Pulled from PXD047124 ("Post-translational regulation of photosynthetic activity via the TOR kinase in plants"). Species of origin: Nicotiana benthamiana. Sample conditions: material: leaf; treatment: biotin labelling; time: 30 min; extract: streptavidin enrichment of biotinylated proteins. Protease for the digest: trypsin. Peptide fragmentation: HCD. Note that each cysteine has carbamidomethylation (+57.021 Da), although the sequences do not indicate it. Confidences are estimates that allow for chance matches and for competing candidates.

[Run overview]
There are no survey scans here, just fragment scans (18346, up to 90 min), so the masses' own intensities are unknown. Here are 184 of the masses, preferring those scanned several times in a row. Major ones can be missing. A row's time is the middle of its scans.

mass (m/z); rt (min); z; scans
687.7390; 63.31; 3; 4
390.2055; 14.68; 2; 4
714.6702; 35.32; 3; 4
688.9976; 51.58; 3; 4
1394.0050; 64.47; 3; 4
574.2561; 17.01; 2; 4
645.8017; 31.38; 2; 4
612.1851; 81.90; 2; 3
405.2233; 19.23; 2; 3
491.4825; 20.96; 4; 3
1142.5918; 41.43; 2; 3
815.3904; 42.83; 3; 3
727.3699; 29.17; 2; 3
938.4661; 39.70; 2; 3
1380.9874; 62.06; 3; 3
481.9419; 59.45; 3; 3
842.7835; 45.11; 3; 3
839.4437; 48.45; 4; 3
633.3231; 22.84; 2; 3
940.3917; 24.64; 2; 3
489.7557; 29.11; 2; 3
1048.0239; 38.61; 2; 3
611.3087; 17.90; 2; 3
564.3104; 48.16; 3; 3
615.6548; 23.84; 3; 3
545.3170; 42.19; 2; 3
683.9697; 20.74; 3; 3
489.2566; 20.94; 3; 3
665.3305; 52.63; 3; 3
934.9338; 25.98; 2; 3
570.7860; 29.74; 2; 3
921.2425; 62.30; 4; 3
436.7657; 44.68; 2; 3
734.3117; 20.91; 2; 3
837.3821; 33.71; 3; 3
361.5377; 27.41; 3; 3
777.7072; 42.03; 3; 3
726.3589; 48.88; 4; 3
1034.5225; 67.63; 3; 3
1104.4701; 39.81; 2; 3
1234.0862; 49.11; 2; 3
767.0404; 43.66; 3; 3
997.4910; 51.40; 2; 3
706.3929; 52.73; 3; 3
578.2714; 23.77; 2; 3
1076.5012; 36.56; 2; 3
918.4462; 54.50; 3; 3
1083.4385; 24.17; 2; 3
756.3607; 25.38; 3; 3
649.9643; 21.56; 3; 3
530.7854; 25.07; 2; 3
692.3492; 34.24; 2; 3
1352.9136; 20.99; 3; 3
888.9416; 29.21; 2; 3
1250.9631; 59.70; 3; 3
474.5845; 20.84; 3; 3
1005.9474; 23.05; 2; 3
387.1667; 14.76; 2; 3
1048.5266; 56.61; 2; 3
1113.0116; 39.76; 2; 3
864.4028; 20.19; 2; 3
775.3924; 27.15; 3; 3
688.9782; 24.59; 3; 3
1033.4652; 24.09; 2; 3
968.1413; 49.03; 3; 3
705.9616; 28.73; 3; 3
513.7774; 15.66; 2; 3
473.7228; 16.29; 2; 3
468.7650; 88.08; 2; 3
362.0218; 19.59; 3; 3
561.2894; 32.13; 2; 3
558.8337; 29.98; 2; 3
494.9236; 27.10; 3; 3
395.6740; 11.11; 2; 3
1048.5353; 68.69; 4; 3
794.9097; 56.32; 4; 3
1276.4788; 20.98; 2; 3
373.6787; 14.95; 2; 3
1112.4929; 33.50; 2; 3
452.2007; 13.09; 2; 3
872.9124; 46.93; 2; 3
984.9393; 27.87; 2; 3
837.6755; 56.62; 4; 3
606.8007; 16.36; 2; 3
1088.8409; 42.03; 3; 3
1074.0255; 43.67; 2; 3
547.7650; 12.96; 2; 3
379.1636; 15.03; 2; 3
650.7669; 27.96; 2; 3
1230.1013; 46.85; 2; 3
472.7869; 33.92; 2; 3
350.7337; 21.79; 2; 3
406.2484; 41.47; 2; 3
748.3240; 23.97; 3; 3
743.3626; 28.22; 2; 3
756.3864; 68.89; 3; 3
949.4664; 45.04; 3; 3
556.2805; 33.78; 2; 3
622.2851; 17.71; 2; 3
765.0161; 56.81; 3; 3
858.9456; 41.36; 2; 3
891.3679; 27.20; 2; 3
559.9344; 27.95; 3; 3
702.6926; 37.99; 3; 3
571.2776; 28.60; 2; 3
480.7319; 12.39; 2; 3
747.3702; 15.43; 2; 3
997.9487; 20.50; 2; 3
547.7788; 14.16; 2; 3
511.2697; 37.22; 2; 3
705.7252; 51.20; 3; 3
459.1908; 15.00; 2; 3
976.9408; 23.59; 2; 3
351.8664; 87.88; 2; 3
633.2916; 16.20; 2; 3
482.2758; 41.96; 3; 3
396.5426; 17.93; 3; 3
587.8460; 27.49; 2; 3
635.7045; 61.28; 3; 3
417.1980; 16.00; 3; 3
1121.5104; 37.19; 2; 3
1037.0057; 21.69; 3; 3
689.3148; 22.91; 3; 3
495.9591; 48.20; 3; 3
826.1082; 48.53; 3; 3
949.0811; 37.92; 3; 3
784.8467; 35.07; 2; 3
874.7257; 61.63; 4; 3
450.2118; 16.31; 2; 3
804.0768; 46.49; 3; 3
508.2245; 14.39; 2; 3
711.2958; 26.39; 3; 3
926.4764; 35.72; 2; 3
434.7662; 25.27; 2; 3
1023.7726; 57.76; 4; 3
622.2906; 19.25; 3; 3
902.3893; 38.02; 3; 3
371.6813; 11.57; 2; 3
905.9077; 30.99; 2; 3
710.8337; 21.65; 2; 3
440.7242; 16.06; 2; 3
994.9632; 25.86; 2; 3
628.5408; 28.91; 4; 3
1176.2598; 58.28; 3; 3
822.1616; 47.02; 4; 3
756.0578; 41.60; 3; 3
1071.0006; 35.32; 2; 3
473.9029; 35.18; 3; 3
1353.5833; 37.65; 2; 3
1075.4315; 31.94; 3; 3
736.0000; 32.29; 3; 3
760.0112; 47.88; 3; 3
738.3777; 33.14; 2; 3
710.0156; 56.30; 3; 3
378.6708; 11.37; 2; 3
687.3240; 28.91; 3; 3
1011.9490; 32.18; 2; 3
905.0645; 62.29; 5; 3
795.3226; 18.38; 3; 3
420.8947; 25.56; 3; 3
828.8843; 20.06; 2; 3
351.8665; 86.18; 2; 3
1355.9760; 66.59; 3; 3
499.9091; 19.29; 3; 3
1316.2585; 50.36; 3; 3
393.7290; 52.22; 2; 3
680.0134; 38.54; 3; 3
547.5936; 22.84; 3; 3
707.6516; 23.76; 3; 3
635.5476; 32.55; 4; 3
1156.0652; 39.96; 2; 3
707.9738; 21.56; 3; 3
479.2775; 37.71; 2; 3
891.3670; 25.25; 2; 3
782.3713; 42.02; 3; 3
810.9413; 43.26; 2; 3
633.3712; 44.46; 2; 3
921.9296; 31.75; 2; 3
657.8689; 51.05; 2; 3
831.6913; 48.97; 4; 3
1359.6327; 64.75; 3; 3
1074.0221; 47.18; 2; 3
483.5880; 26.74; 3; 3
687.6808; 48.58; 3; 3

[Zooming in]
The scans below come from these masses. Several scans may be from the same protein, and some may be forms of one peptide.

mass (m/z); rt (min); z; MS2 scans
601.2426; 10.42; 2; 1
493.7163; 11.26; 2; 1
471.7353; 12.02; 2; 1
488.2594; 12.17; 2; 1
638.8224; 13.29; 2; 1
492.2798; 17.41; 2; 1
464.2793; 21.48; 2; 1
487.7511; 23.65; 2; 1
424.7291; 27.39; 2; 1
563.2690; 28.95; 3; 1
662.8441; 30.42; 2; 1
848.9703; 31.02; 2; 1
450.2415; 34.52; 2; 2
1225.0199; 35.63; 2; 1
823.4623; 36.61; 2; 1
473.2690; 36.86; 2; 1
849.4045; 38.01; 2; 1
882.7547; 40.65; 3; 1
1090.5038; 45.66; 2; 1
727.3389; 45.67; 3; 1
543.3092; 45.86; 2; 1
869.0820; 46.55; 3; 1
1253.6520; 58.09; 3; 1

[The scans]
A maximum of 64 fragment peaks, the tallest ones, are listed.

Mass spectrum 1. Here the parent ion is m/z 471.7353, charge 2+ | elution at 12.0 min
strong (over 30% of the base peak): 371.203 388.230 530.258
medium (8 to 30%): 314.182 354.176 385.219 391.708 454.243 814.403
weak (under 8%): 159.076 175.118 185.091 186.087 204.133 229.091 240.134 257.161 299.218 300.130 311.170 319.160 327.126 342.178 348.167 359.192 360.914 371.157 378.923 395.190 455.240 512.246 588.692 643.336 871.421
Rank 1: AGGGGIGPGN[Deamidated]GK
P(correct): 0.95
Peak annotations: 186.087 is b(3); 204.133 is y(2); 229.091 is internal GGGG; 300.130 is b(5); 319.160 is y(3); 327.126 is internal GPGN[Deamidated]; 530.258 is y(6); 643.336 is y(7); 814.403 is y(10); 871.421 is y(11)

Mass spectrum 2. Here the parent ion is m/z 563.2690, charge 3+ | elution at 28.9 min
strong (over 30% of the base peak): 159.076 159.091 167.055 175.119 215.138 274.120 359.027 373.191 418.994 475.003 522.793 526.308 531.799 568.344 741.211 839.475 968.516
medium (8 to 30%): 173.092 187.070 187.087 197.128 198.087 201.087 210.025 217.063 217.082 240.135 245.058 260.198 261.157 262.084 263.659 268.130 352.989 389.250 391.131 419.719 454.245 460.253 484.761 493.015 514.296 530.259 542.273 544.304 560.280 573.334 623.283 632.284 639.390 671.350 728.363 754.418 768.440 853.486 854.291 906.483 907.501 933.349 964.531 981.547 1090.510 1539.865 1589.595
Rank 1: M[Oxidation]NESEIEAEIHTLR
P(correct): 0.99
Peak annotations: 175.119 is y(1); 198.087 is b(2)-CH4SO; 245.058 is b(2)-NH3; 262.084 is b(2); 263.659 is y(4)^2; 389.250 is y(3); 391.131 is b(3); 484.761 is y(8)^2; 526.308 is y(4); 639.390 is y(5); 768.440 is y(6); 839.475 is y(7); 968.516 is y(8)

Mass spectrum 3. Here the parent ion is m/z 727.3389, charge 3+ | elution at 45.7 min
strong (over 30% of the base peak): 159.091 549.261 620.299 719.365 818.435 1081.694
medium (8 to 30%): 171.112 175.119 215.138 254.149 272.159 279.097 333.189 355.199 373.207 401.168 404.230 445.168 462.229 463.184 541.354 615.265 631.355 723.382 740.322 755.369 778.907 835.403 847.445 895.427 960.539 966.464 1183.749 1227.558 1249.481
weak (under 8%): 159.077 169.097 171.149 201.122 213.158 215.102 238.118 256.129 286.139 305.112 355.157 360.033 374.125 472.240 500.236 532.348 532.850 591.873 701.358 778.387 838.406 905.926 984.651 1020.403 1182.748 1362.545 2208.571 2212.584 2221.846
Rank 1: GIDDVDEEFNDLVVASEASR
P(correct): 0.99
Peak annotations: 159.077 is internal AS; 171.112 is b(2); 175.119 is y(1); 213.158 is internal LV; 215.102 is internal DV; 286.139 is b(3); 333.189 is y(3); 401.168 is b(4); 462.229 is y(4); 472.240 is a(5); 500.236 is b(5); 549.261 is y(5); 615.265 is b(6); 620.299 is y(6); 701.358 is y(7)-H2O; 719.365 is y(7); 818.435 is y(8); 1020.403 is b(9); 1249.481 is b(11); 1362.545 is b(12)

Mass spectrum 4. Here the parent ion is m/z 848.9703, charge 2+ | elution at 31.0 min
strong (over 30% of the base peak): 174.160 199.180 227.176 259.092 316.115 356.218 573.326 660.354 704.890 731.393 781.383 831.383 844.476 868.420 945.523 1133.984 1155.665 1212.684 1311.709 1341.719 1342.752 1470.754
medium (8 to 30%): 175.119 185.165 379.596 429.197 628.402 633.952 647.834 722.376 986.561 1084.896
Rank 1: IIEEGPITIASPETVK
P(correct): 0.99
Peak annotations: 199.180 is a(2); 227.176 is b(2); 259.092 is internal EE; 316.115 is internal EEG; 356.218 is b(3); 429.197 is internal IEEG; 573.326 is y(5); 660.354 is y(6); 731.393 is y(7); 844.476 is y(8); 945.523 is y(9); 1155.665 is y(11); 1212.684 is y(12); 1341.719 is y(13); 1470.754 is y(14)

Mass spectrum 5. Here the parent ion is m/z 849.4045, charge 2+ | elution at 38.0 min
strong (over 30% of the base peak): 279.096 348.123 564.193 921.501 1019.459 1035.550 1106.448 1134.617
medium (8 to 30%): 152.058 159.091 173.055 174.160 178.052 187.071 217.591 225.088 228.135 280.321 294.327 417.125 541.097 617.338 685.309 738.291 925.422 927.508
Rank 1: ADDDFVNPTASLFTGK
P(correct): 0.90
Peak annotations: 187.071 is b(2); 417.125 is b(4); 564.193 is b(5); 921.501 is y(9); 1035.550 is y(10); 1134.617 is y(11)

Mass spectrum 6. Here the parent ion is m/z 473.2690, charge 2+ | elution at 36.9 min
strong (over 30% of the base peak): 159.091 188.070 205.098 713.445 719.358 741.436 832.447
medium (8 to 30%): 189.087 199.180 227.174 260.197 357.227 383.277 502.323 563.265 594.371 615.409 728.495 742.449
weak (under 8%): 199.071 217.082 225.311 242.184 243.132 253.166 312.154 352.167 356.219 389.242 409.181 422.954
Rank 1: ILRPGGFW
P(correct): 0.99
Peak annotations: 159.091 is Imm-W; 199.180 is a(2); 205.098 is y(1); 227.174 is b(2); 352.167 is y(2); 383.277 is b(3); 409.181 is y(3); 563.265 is y(5); 594.371 is b(6); 713.445 is a(7); 719.358 is y(6); 741.436 is b(7); 832.447 is y(7)

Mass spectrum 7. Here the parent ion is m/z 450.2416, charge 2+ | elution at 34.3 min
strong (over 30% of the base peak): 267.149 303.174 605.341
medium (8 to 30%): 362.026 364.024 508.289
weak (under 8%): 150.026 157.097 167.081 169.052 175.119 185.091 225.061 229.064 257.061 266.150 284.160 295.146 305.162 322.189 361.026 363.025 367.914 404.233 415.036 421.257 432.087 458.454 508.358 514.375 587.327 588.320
Rank 1: FFPSVFR
P(correct): 0.99
Peak annotations: 157.097 is internal PS-CO; 167.081 is internal PS-H2O; 175.119 is y(1); 185.091 is internal PS; 266.150 is internal PSV-H2O; 267.149 is a(2); 284.160 is internal PSV; 295.146 is b(2); 303.174 is y(5)^2; 305.162 is y(2)-NH3; 322.189 is y(2); 404.233 is y(3)-NH3; 421.257 is y(3); 508.289 is y(4); 587.327 is y(5)-H2O; 588.320 is y(5)-NH3; 605.341 is y(5)

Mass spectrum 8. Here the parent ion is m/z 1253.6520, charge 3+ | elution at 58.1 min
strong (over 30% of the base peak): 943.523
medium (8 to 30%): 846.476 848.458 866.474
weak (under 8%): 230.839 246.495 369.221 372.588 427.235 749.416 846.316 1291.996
Rank 1: AAGAGVTAGPIPEDFFQN[Deamidated]TISSLQVAASLPPPGTFLSK selected as M+1
P(correct): 0.25
Alternatives: AAGAGVTAGPIPEDFFQNTISSLQVAASLPPPGTFLSK selected as M+2 (0.20); AAGAGVTAGPIPEDFFQNTISSLQ[Deamidated]VAASLPPPGTFLSK selected as M+1 (0.05); AAGAGVTAGPIPEDFFQ[Deamidated]NTISSLQVAASLPPPGTFLSK selected as M+1 (0.05); anything else (0.45)
Peak annotations, taking the likeliest candidate: 427.235 is b(6); 749.416 is y(7); 846.476 is y(8); 848.458 is b(11)-H2O; 866.474 is b(11); 943.523 is y(9)

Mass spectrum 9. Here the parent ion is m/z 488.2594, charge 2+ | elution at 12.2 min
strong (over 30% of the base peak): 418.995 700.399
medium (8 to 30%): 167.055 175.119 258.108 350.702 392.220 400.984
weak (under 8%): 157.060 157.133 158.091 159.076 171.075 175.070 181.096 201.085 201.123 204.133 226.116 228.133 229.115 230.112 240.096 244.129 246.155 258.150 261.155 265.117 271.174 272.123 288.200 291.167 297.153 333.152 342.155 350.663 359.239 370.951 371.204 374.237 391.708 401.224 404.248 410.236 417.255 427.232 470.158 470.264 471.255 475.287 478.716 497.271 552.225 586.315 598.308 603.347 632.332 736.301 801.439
Rank 1: SSTPQALSGK
P(correct): 0.99
Peak annotations: 157.060 is b(2)-H2O; 175.070 is b(2); 204.133 is y(2); 258.108 is b(3)-H2O; 291.167 is y(3); 297.153 is internal PQA; 350.702 is y(7)^2; 392.220 is y(8)-H2O^2; 401.224 is y(8)^2; 404.248 is y(4); 410.236 is internal PQAL; 475.287 is y(5); 497.271 is internal PQALS; 586.315 is y(6)-NH3; 603.347 is y(6); 700.399 is y(7); 801.439 is y(8)

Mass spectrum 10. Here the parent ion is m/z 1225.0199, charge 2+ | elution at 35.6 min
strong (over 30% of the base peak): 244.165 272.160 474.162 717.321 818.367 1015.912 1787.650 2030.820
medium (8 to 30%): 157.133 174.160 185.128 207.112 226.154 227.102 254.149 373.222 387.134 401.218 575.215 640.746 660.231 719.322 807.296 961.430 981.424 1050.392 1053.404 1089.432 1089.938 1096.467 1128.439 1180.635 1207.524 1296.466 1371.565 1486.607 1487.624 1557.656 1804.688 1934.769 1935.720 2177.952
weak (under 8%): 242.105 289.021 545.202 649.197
Rank 1: AISFPECSADFQDYTPCTDPK
P(correct): 0.99
Peak annotations: 157.133 is a(2); 185.128 is b(2); 226.154 is y(2)-H2O; 227.102 is internal PE; 244.165 is y(2); 254.149 is b(3)-H2O; 272.160 is b(3); 387.134 is internal PEC; 401.218 is b(4)-H2O; 474.162 is internal PECS; 545.202 is internal PECSA; 660.231 is internal PECSAD; 717.321 is y(6); 818.367 is y(7); 981.424 is y(8); 1015.912 is y(17)^2; 1089.432 is y(18)^2; 1089.938 is y(18)^2 isotope; 1096.467 is y(9); 1207.524 is b(11)-H2O; 1371.565 is y(11); 1486.607 is y(12); 1557.656 is y(13); 1804.688 is y(15); 2030.820 is y(17)

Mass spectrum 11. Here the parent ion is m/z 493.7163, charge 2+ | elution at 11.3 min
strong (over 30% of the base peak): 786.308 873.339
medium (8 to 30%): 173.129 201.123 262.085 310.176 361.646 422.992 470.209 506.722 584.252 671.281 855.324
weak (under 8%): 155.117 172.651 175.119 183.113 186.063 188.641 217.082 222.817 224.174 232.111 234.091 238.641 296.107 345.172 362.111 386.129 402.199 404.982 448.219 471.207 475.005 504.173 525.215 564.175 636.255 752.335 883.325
Rank 1: LSDSNCYK
P(correct): 0.99
Peak annotations: 173.129 is a(2); 183.113 is b(2)-H2O; 201.123 is b(2); 310.176 is y(2); 362.111 is internal SNC; 470.209 is y(3); 584.252 is y(4); 671.281 is y(5); 786.308 is y(6); 855.324 is y(7)-H2O; 873.339 is y(7)

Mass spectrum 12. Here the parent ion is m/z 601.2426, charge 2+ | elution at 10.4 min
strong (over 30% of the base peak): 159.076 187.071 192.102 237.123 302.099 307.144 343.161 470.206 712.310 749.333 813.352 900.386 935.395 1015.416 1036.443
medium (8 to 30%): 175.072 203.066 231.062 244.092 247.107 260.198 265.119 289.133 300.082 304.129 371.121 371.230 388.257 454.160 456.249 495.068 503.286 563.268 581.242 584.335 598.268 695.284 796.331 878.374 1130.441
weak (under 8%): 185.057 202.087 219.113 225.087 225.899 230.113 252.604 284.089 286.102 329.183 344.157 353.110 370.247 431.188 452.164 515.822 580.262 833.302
Rank 1: ADDSTNQYCK
P(correct): 0.99
Peak annotations: 159.076 is a(2); 175.072 is internal DS-CO; 185.057 is internal DS-H2O; 187.071 is b(2); 203.066 is internal DS; 231.062 is internal DD; 284.089 is b(3)-H2O; 289.133 is y(2)-H2O; 302.099 is b(3); 307.144 is y(2); 344.157 is internal TNQ; 371.121 is b(4)-H2O; 431.188 is internal STNQ; 470.206 is y(3); 581.242 is y(4)-NH3; 598.268 is y(4); 695.284 is y(5)-NH3; 712.310 is y(5); 796.331 is y(6)-NH3; 813.352 is y(6); 900.386 is y(7); 1015.416 is y(8); 1130.441 is y(9)
Further peaks fit a co-eluting peptide: YTGEGESEEAK (2+, m/z 600.26): 265.119 is b(2); 563.268 is y(5); 749.333 is y(7); 878.374 is y(8); 935.395 is y(9); 1036.443 is y(10)

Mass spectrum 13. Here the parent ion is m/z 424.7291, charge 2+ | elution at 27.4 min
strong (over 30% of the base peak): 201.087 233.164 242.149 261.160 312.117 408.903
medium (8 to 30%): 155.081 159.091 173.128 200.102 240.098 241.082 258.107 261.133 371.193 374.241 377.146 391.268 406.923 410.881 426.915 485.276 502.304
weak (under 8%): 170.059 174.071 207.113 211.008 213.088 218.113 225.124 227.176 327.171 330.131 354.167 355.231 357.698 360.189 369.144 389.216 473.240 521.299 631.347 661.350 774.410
Rank 1: FILQEQA
P(correct): 0.95
Peak annotations: 200.102 is y(2)-H2O; 201.087 is y(2)-NH3; 218.113 is y(2); 227.176 is internal IL; 233.164 is a(2); 240.098 is internal QE-H2O; 242.149 is internal LQ; 258.107 is internal QE; 261.160 is b(2); 330.131 is y(3)-NH3; 355.231 is internal ILQ; 371.193 is internal LQE; 374.241 is b(3); 485.276 is b(4)-NH3; 502.304 is b(4); 631.347 is b(5)

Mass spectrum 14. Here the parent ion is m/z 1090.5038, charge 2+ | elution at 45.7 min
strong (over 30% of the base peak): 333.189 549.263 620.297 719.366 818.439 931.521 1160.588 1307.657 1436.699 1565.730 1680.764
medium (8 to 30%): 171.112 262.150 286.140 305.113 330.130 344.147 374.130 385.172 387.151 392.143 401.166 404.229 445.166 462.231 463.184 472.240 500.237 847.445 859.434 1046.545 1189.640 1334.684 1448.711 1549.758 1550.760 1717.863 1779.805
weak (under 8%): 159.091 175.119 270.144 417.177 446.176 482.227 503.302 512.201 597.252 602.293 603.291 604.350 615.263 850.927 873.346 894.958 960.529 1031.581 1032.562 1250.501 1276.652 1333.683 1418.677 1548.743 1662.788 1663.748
The same neutral mass as scan 3, in a different charge state and at about the same time. The peaks in common include scan 3's b(6), y(1), y(3), y(4), y(5), y(6), y(7) and y(8).
Rank 1: GIDDVDEEFNDLVVASEASR
P(correct): 0.99
Peak annotations: 171.112 is b(2); 175.119 is y(1); 262.150 is y(2); 286.140 is b(3); 330.130 is internal DDV; 333.189 is y(3); 344.147 is internal IDD; 401.166 is b(4); 462.231 is y(4); 472.240 is a(5); 482.227 is b(5)-H2O; 500.237 is b(5); 549.263 is y(5); 597.252 is b(6)-H2O; 602.293 is y(6)-H2O; 615.263 is b(6); 620.297 is y(6); 719.366 is y(7); 818.439 is y(8); 873.346 is b(8); 931.521 is y(9); 1046.545 is y(10); 1160.588 is y(11); 1307.657 is y(12); 1418.677 is y(13)-H2O; 1436.699 is y(13); 1565.730 is y(14); 1663.748 is y(15)-NH3; 1680.764 is y(15)

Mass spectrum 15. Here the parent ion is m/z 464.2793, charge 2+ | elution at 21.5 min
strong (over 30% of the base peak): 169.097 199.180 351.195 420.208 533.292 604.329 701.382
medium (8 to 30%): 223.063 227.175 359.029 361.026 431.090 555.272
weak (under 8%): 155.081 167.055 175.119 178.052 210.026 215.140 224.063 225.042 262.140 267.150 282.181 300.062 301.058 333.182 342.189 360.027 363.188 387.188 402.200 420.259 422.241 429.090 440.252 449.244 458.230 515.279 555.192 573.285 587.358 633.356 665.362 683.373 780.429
Rank 1: LLPAIGTDK
P(correct): 0.99
Peak annotations: 169.097 is internal PA; 199.180 is a(2); 227.175 is b(2); 262.140 is y(2); 267.150 is y(5)^2; 282.181 is internal LPA; 342.189 is y(7)-H2O^2; 351.195 is y(7)^2; 363.188 is y(3); 387.188 is internal IGTD; 402.200 is y(4)-H2O; 420.208 is y(4); 440.252 is internal PAIGT; 515.279 is y(5)-H2O; 533.292 is y(5); 555.272 is internal PAIGTD; 604.329 is y(6); 683.373 is y(7)-H2O; 701.382 is y(7)

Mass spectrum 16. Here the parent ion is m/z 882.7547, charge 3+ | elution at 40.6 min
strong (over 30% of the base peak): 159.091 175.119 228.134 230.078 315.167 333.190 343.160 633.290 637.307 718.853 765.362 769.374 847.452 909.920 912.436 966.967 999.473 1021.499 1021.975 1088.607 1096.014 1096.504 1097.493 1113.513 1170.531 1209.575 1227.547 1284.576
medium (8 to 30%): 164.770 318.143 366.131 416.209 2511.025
Rank 1: DGGLLMQLDGNSHVIYAEEEAAGTR
P(correct): 0.90
Peak annotations: 175.119 is y(1); 228.134 is internal GGL; 230.078 is b(3); 315.167 is a(4); 333.190 is y(3); 343.160 is b(4); 909.920 is y(17)^2; 1021.499 is y(19)-H2O^2; 1021.975 is b(19)^2; 1096.014 is y(20)^2; 1096.504 is y(10); 1097.493 is b(11)-NH3; 1113.513 is b(21)-NH3^2; 1209.575 is y(11); 1227.547 is b(24)-H2O^2
Further peaks fit a co-eluting peptide: FSSCGGGGGSFGAGGGFGSR (2+, m/z 883.37): 637.307 is y(7); 765.362 is y(9); 912.436 is y(10); 999.473 is y(11); 1170.531 is y(14); 1284.576 is y(16)

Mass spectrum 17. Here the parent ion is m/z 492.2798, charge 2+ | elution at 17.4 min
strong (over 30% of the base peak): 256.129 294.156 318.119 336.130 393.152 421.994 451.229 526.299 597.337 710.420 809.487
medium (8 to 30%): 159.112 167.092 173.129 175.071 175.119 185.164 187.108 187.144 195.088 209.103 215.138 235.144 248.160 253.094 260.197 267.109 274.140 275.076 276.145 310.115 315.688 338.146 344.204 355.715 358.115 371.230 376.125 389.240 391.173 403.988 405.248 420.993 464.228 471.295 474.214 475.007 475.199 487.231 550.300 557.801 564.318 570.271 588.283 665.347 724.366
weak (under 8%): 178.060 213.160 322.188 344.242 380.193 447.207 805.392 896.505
Rank 1: SSVIAHELK
P(correct): 0.99
Peak annotations: 175.071 is b(2); 256.129 is b(3)-H2O; 260.197 is y(2); 274.140 is b(3); 322.188 is internal IAH; 338.146 is internal AHE; 355.715 is y(6)^2; 371.230 is y(3)-H2O; 380.193 is internal HEL; 389.240 is y(3); 405.248 is y(7)^2; 451.229 is internal IAHE; 526.299 is y(4); 597.337 is y(5); 710.420 is y(6); 724.366 is b(7); 809.487 is y(7)

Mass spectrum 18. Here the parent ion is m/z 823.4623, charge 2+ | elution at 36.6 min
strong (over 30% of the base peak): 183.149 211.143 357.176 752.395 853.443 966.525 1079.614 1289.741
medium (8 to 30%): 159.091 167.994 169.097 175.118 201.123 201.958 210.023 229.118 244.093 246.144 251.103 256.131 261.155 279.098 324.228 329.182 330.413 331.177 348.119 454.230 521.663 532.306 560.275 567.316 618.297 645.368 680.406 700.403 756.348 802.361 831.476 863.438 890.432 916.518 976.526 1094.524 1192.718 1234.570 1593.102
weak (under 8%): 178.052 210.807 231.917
Rank 1: LDQPIILTGYSALNK
P(correct): 0.99
Peak annotations: 183.149 is internal PI-CO; 201.123 is a(2); 211.143 is internal PI; 229.118 is b(2); 244.093 is internal DQ; 251.103 is internal YS; 261.155 is y(2); 324.228 is internal PII; 329.182 is a(3); 357.176 is b(3); 454.230 is b(4); 532.306 is y(5); 567.316 is b(5); 645.368 is y(12)^2; 680.406 is b(6); 700.403 is y(13)-H2O^2; 752.395 is y(7); 853.443 is y(8); 966.525 is y(9); 1079.614 is y(10); 1289.741 is y(12)

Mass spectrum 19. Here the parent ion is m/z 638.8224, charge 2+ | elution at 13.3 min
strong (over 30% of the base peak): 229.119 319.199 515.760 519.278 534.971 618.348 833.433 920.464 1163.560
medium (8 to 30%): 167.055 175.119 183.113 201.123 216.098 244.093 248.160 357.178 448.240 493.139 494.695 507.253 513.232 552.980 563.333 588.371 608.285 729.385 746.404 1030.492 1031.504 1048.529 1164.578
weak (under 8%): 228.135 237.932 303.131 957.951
Rank 1: LDQSSQVAEATK
P(correct): 0.99
Peak annotations: 201.123 is a(2); 216.098 is internal QS; 228.135 is internal QV; 229.119 is b(2); 244.093 is internal DQ; 248.160 is y(2); 303.131 is internal QSS; 319.199 is y(3); 357.178 is b(3); 448.240 is y(4); 513.232 is b(5)-H2O; 515.760 is y(10)-H2O^2; 519.278 is y(5); 618.348 is y(6); 729.385 is y(7)-NH3; 746.404 is y(7); 833.433 is y(8); 920.464 is y(9); 1031.504 is y(10)-NH3; 1048.529 is y(10); 1163.560 is y(11)

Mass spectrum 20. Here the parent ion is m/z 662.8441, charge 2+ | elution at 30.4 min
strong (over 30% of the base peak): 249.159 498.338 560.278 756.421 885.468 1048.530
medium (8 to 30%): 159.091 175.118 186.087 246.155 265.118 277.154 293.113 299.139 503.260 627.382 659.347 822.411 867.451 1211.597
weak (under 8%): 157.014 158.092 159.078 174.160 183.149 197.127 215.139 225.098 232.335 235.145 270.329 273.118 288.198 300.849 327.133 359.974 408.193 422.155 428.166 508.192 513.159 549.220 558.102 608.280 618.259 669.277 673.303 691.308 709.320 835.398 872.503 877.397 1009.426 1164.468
Rank 1: LYYEEEPLLR
P(correct): 0.99
Peak annotations: 158.092 is y(1)-NH3; 175.118 is y(1); 249.159 is a(2); 265.118 is internal YE-CO; 277.154 is b(2); 293.113 is internal YE; 299.139 is internal YY-CO; 327.133 is internal YY; 422.155 is internal YEE; 498.338 is y(4); 627.382 is y(5); 756.421 is y(6); 867.451 is y(7)-H2O; 885.468 is y(7); 1048.530 is y(8); 1211.597 is y(9)

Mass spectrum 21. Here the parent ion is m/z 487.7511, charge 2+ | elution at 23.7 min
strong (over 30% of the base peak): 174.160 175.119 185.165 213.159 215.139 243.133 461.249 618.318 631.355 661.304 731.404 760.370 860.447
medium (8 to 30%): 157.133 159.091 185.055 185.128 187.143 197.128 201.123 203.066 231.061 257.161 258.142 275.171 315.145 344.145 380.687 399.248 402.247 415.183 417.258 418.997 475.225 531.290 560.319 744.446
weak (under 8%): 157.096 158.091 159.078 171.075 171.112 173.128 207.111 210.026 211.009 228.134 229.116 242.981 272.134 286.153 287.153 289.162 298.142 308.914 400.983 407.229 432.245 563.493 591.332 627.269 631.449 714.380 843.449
Rank 1: DDIAVWQK
P(correct): 0.98
Peak annotations: 159.091 is Imm-W; 203.066 is a(2); 231.061 is b(2); 257.161 is y(2)-H2O; 258.142 is y(2)-NH3; 275.171 is y(2); 344.145 is b(3); 415.183 is b(4); 461.249 is y(3); 560.319 is y(4); 631.355 is y(5); 744.446 is y(6)

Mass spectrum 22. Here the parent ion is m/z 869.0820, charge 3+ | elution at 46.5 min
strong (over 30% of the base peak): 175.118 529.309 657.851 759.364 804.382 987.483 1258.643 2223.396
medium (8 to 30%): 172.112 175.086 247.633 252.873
Rank 1: MSEGQAMQAGELIASLDLDDPSAVR selected as M+1
P(correct): 0.60
Alternatives: anything else (0.40)
Peak annotations: 175.118 is y(1); 529.309 is y(5); 759.364 is y(7); 987.483 is y(9); 1258.643 is y(12)

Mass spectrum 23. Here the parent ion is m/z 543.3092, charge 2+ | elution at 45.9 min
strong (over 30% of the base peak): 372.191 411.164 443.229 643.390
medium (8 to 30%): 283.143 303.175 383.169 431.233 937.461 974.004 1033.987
Rank 1: [Gln->pyro-Glu]-QLFAVLQGAR
P(correct): 0.90
Peak annotations: 303.175 is y(3); 372.191 is b(3); 431.233 is y(4); 443.229 is b(4); 643.390 is y(6)

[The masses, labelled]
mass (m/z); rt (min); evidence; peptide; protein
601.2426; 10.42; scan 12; ADDSTNQYCK; Sugar carrier protein C-like (A0A1U7XVK1)
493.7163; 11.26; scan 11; LSDSNCYK; Methyltransferase (A0A1U7Y5K5)
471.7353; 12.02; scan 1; AGGGGIGPGN[Deamidated]GK; Sugar carrier protein C-like (A0A1U7XVK1)
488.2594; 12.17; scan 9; SSTPQALSGK; non-specific serine/threonine protein kinase (A0A1U7YIH3)
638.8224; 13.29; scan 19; LDQSSQVAEATK; Uncharacterized protein LOC104219443 (A0A1U7VU12)
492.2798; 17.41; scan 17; SSVIAHELK; a variant or close relative of Acetyl-CoA carboxylase 1-like (A0A1U7V9F9)
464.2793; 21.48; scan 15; LLPAIGTDK; Methyltransferase (A0A1U7Y5K5)
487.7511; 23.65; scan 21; DDIAVWQK; Methyltransferase (A0A1U7Y5K5)
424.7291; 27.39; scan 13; FILQEQA; atpA
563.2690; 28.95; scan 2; M[Oxidation]NESEIEAEIHTLR; Acetyl-CoA carboxylase 1-like (A0A1U7V9F9)
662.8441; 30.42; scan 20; LYYEEEPLLR; a variant or close relative of Acetyl-CoA carboxylase 1-like (A0A1U7V9F9)
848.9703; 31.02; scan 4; IIEEGPITIASPETVK; a variant or close relative of Acetyl-CoA carboxylase 1-like (A0A1U7V9F9)
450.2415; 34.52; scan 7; FFPSVFR; Sugar carrier protein C-like (A0A1U7XVK1)
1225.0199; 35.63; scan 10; AISFPECSADFQDYTPCTDPK; Methyltransferase (A0A1U7Y5K5)
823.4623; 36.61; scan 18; LDQPIILTGYSALNK; Acetyl-CoA carboxylase 1-like (A0A1U7V9F9)
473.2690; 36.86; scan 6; ILRPGGFW; Methyltransferase (A0A1U7Y5K5)
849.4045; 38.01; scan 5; ADDDFVNPTASLFTGK; TOM1-like protein 2 (A0A1U7X4J5)
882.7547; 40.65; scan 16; DGGLLMQLDGNSHVIYAEEEAAGTR; Acetyl-CoA carboxylase 1-like (A0A1U7V9F9)
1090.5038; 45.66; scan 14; GIDDVDEEFNDLVVASEASR; Sugar carrier protein C-like (A0A1U7XVK1)
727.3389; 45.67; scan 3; GIDDVDEEFNDLVVASEASR; Sugar carrier protein C-like (A0A1U7XVK1)
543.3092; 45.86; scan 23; [Gln->pyro-Glu]-QLFAVLQGAR; Uncharacterized protein LOC104219443 (A0A1U7VU12)
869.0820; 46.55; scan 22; MSEGQAMQAGELIASLDLDDPSAVR selected as M+1 (uncertain); Acetyl-CoA carboxylase 1-like (A0A1U7V9F9), if the peptide is right
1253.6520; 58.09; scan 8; AAGAGVTAGPIPEDFFQN[Deamidated]TISSLQVAASLPPPGTFLSK selected as M+1 (only a guess); Uncharacterized protein LOC104219443 (A0A1U7VU12), if the peptide is right

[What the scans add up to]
- Scans 1, 3, 7, 12 and 14: 4 peptides of Sugar carrier protein C-like (LOC104237949, A0A1U7XVK1, Nicotiana sylvestris). These scans cover residues 2-13, 57-63, 67-76 and 245-264 of its 523 residues.
- Scans 2, 4, 16, 17, 18 and 20: 6 peptides of Acetyl-CoA carboxylase 1-like (LOC104211137, A0A1U7V9F9, Nicotiana sylvestris) or of its close relatives. Scan 22 may belong here too.
- Scans 6, 10, 11, 15 and 21: 5 peptides of Methyltransferase (LOC104241283, A0A1U7Y5K5, Nicotiana sylvestris). These scans cover residues 69-89, 285-292, 338-353 and 440-448 of its 597 residues.
- Scans 19 and 23: 2 peptides of Uncharacterized protein LOC104219443 (LOC104219443, A0A1U7VU12, Nicotiana sylvestris). These scans cover residues 356-365 and 1288-1299 of its 1616 residues. Scan 8 may belong here too.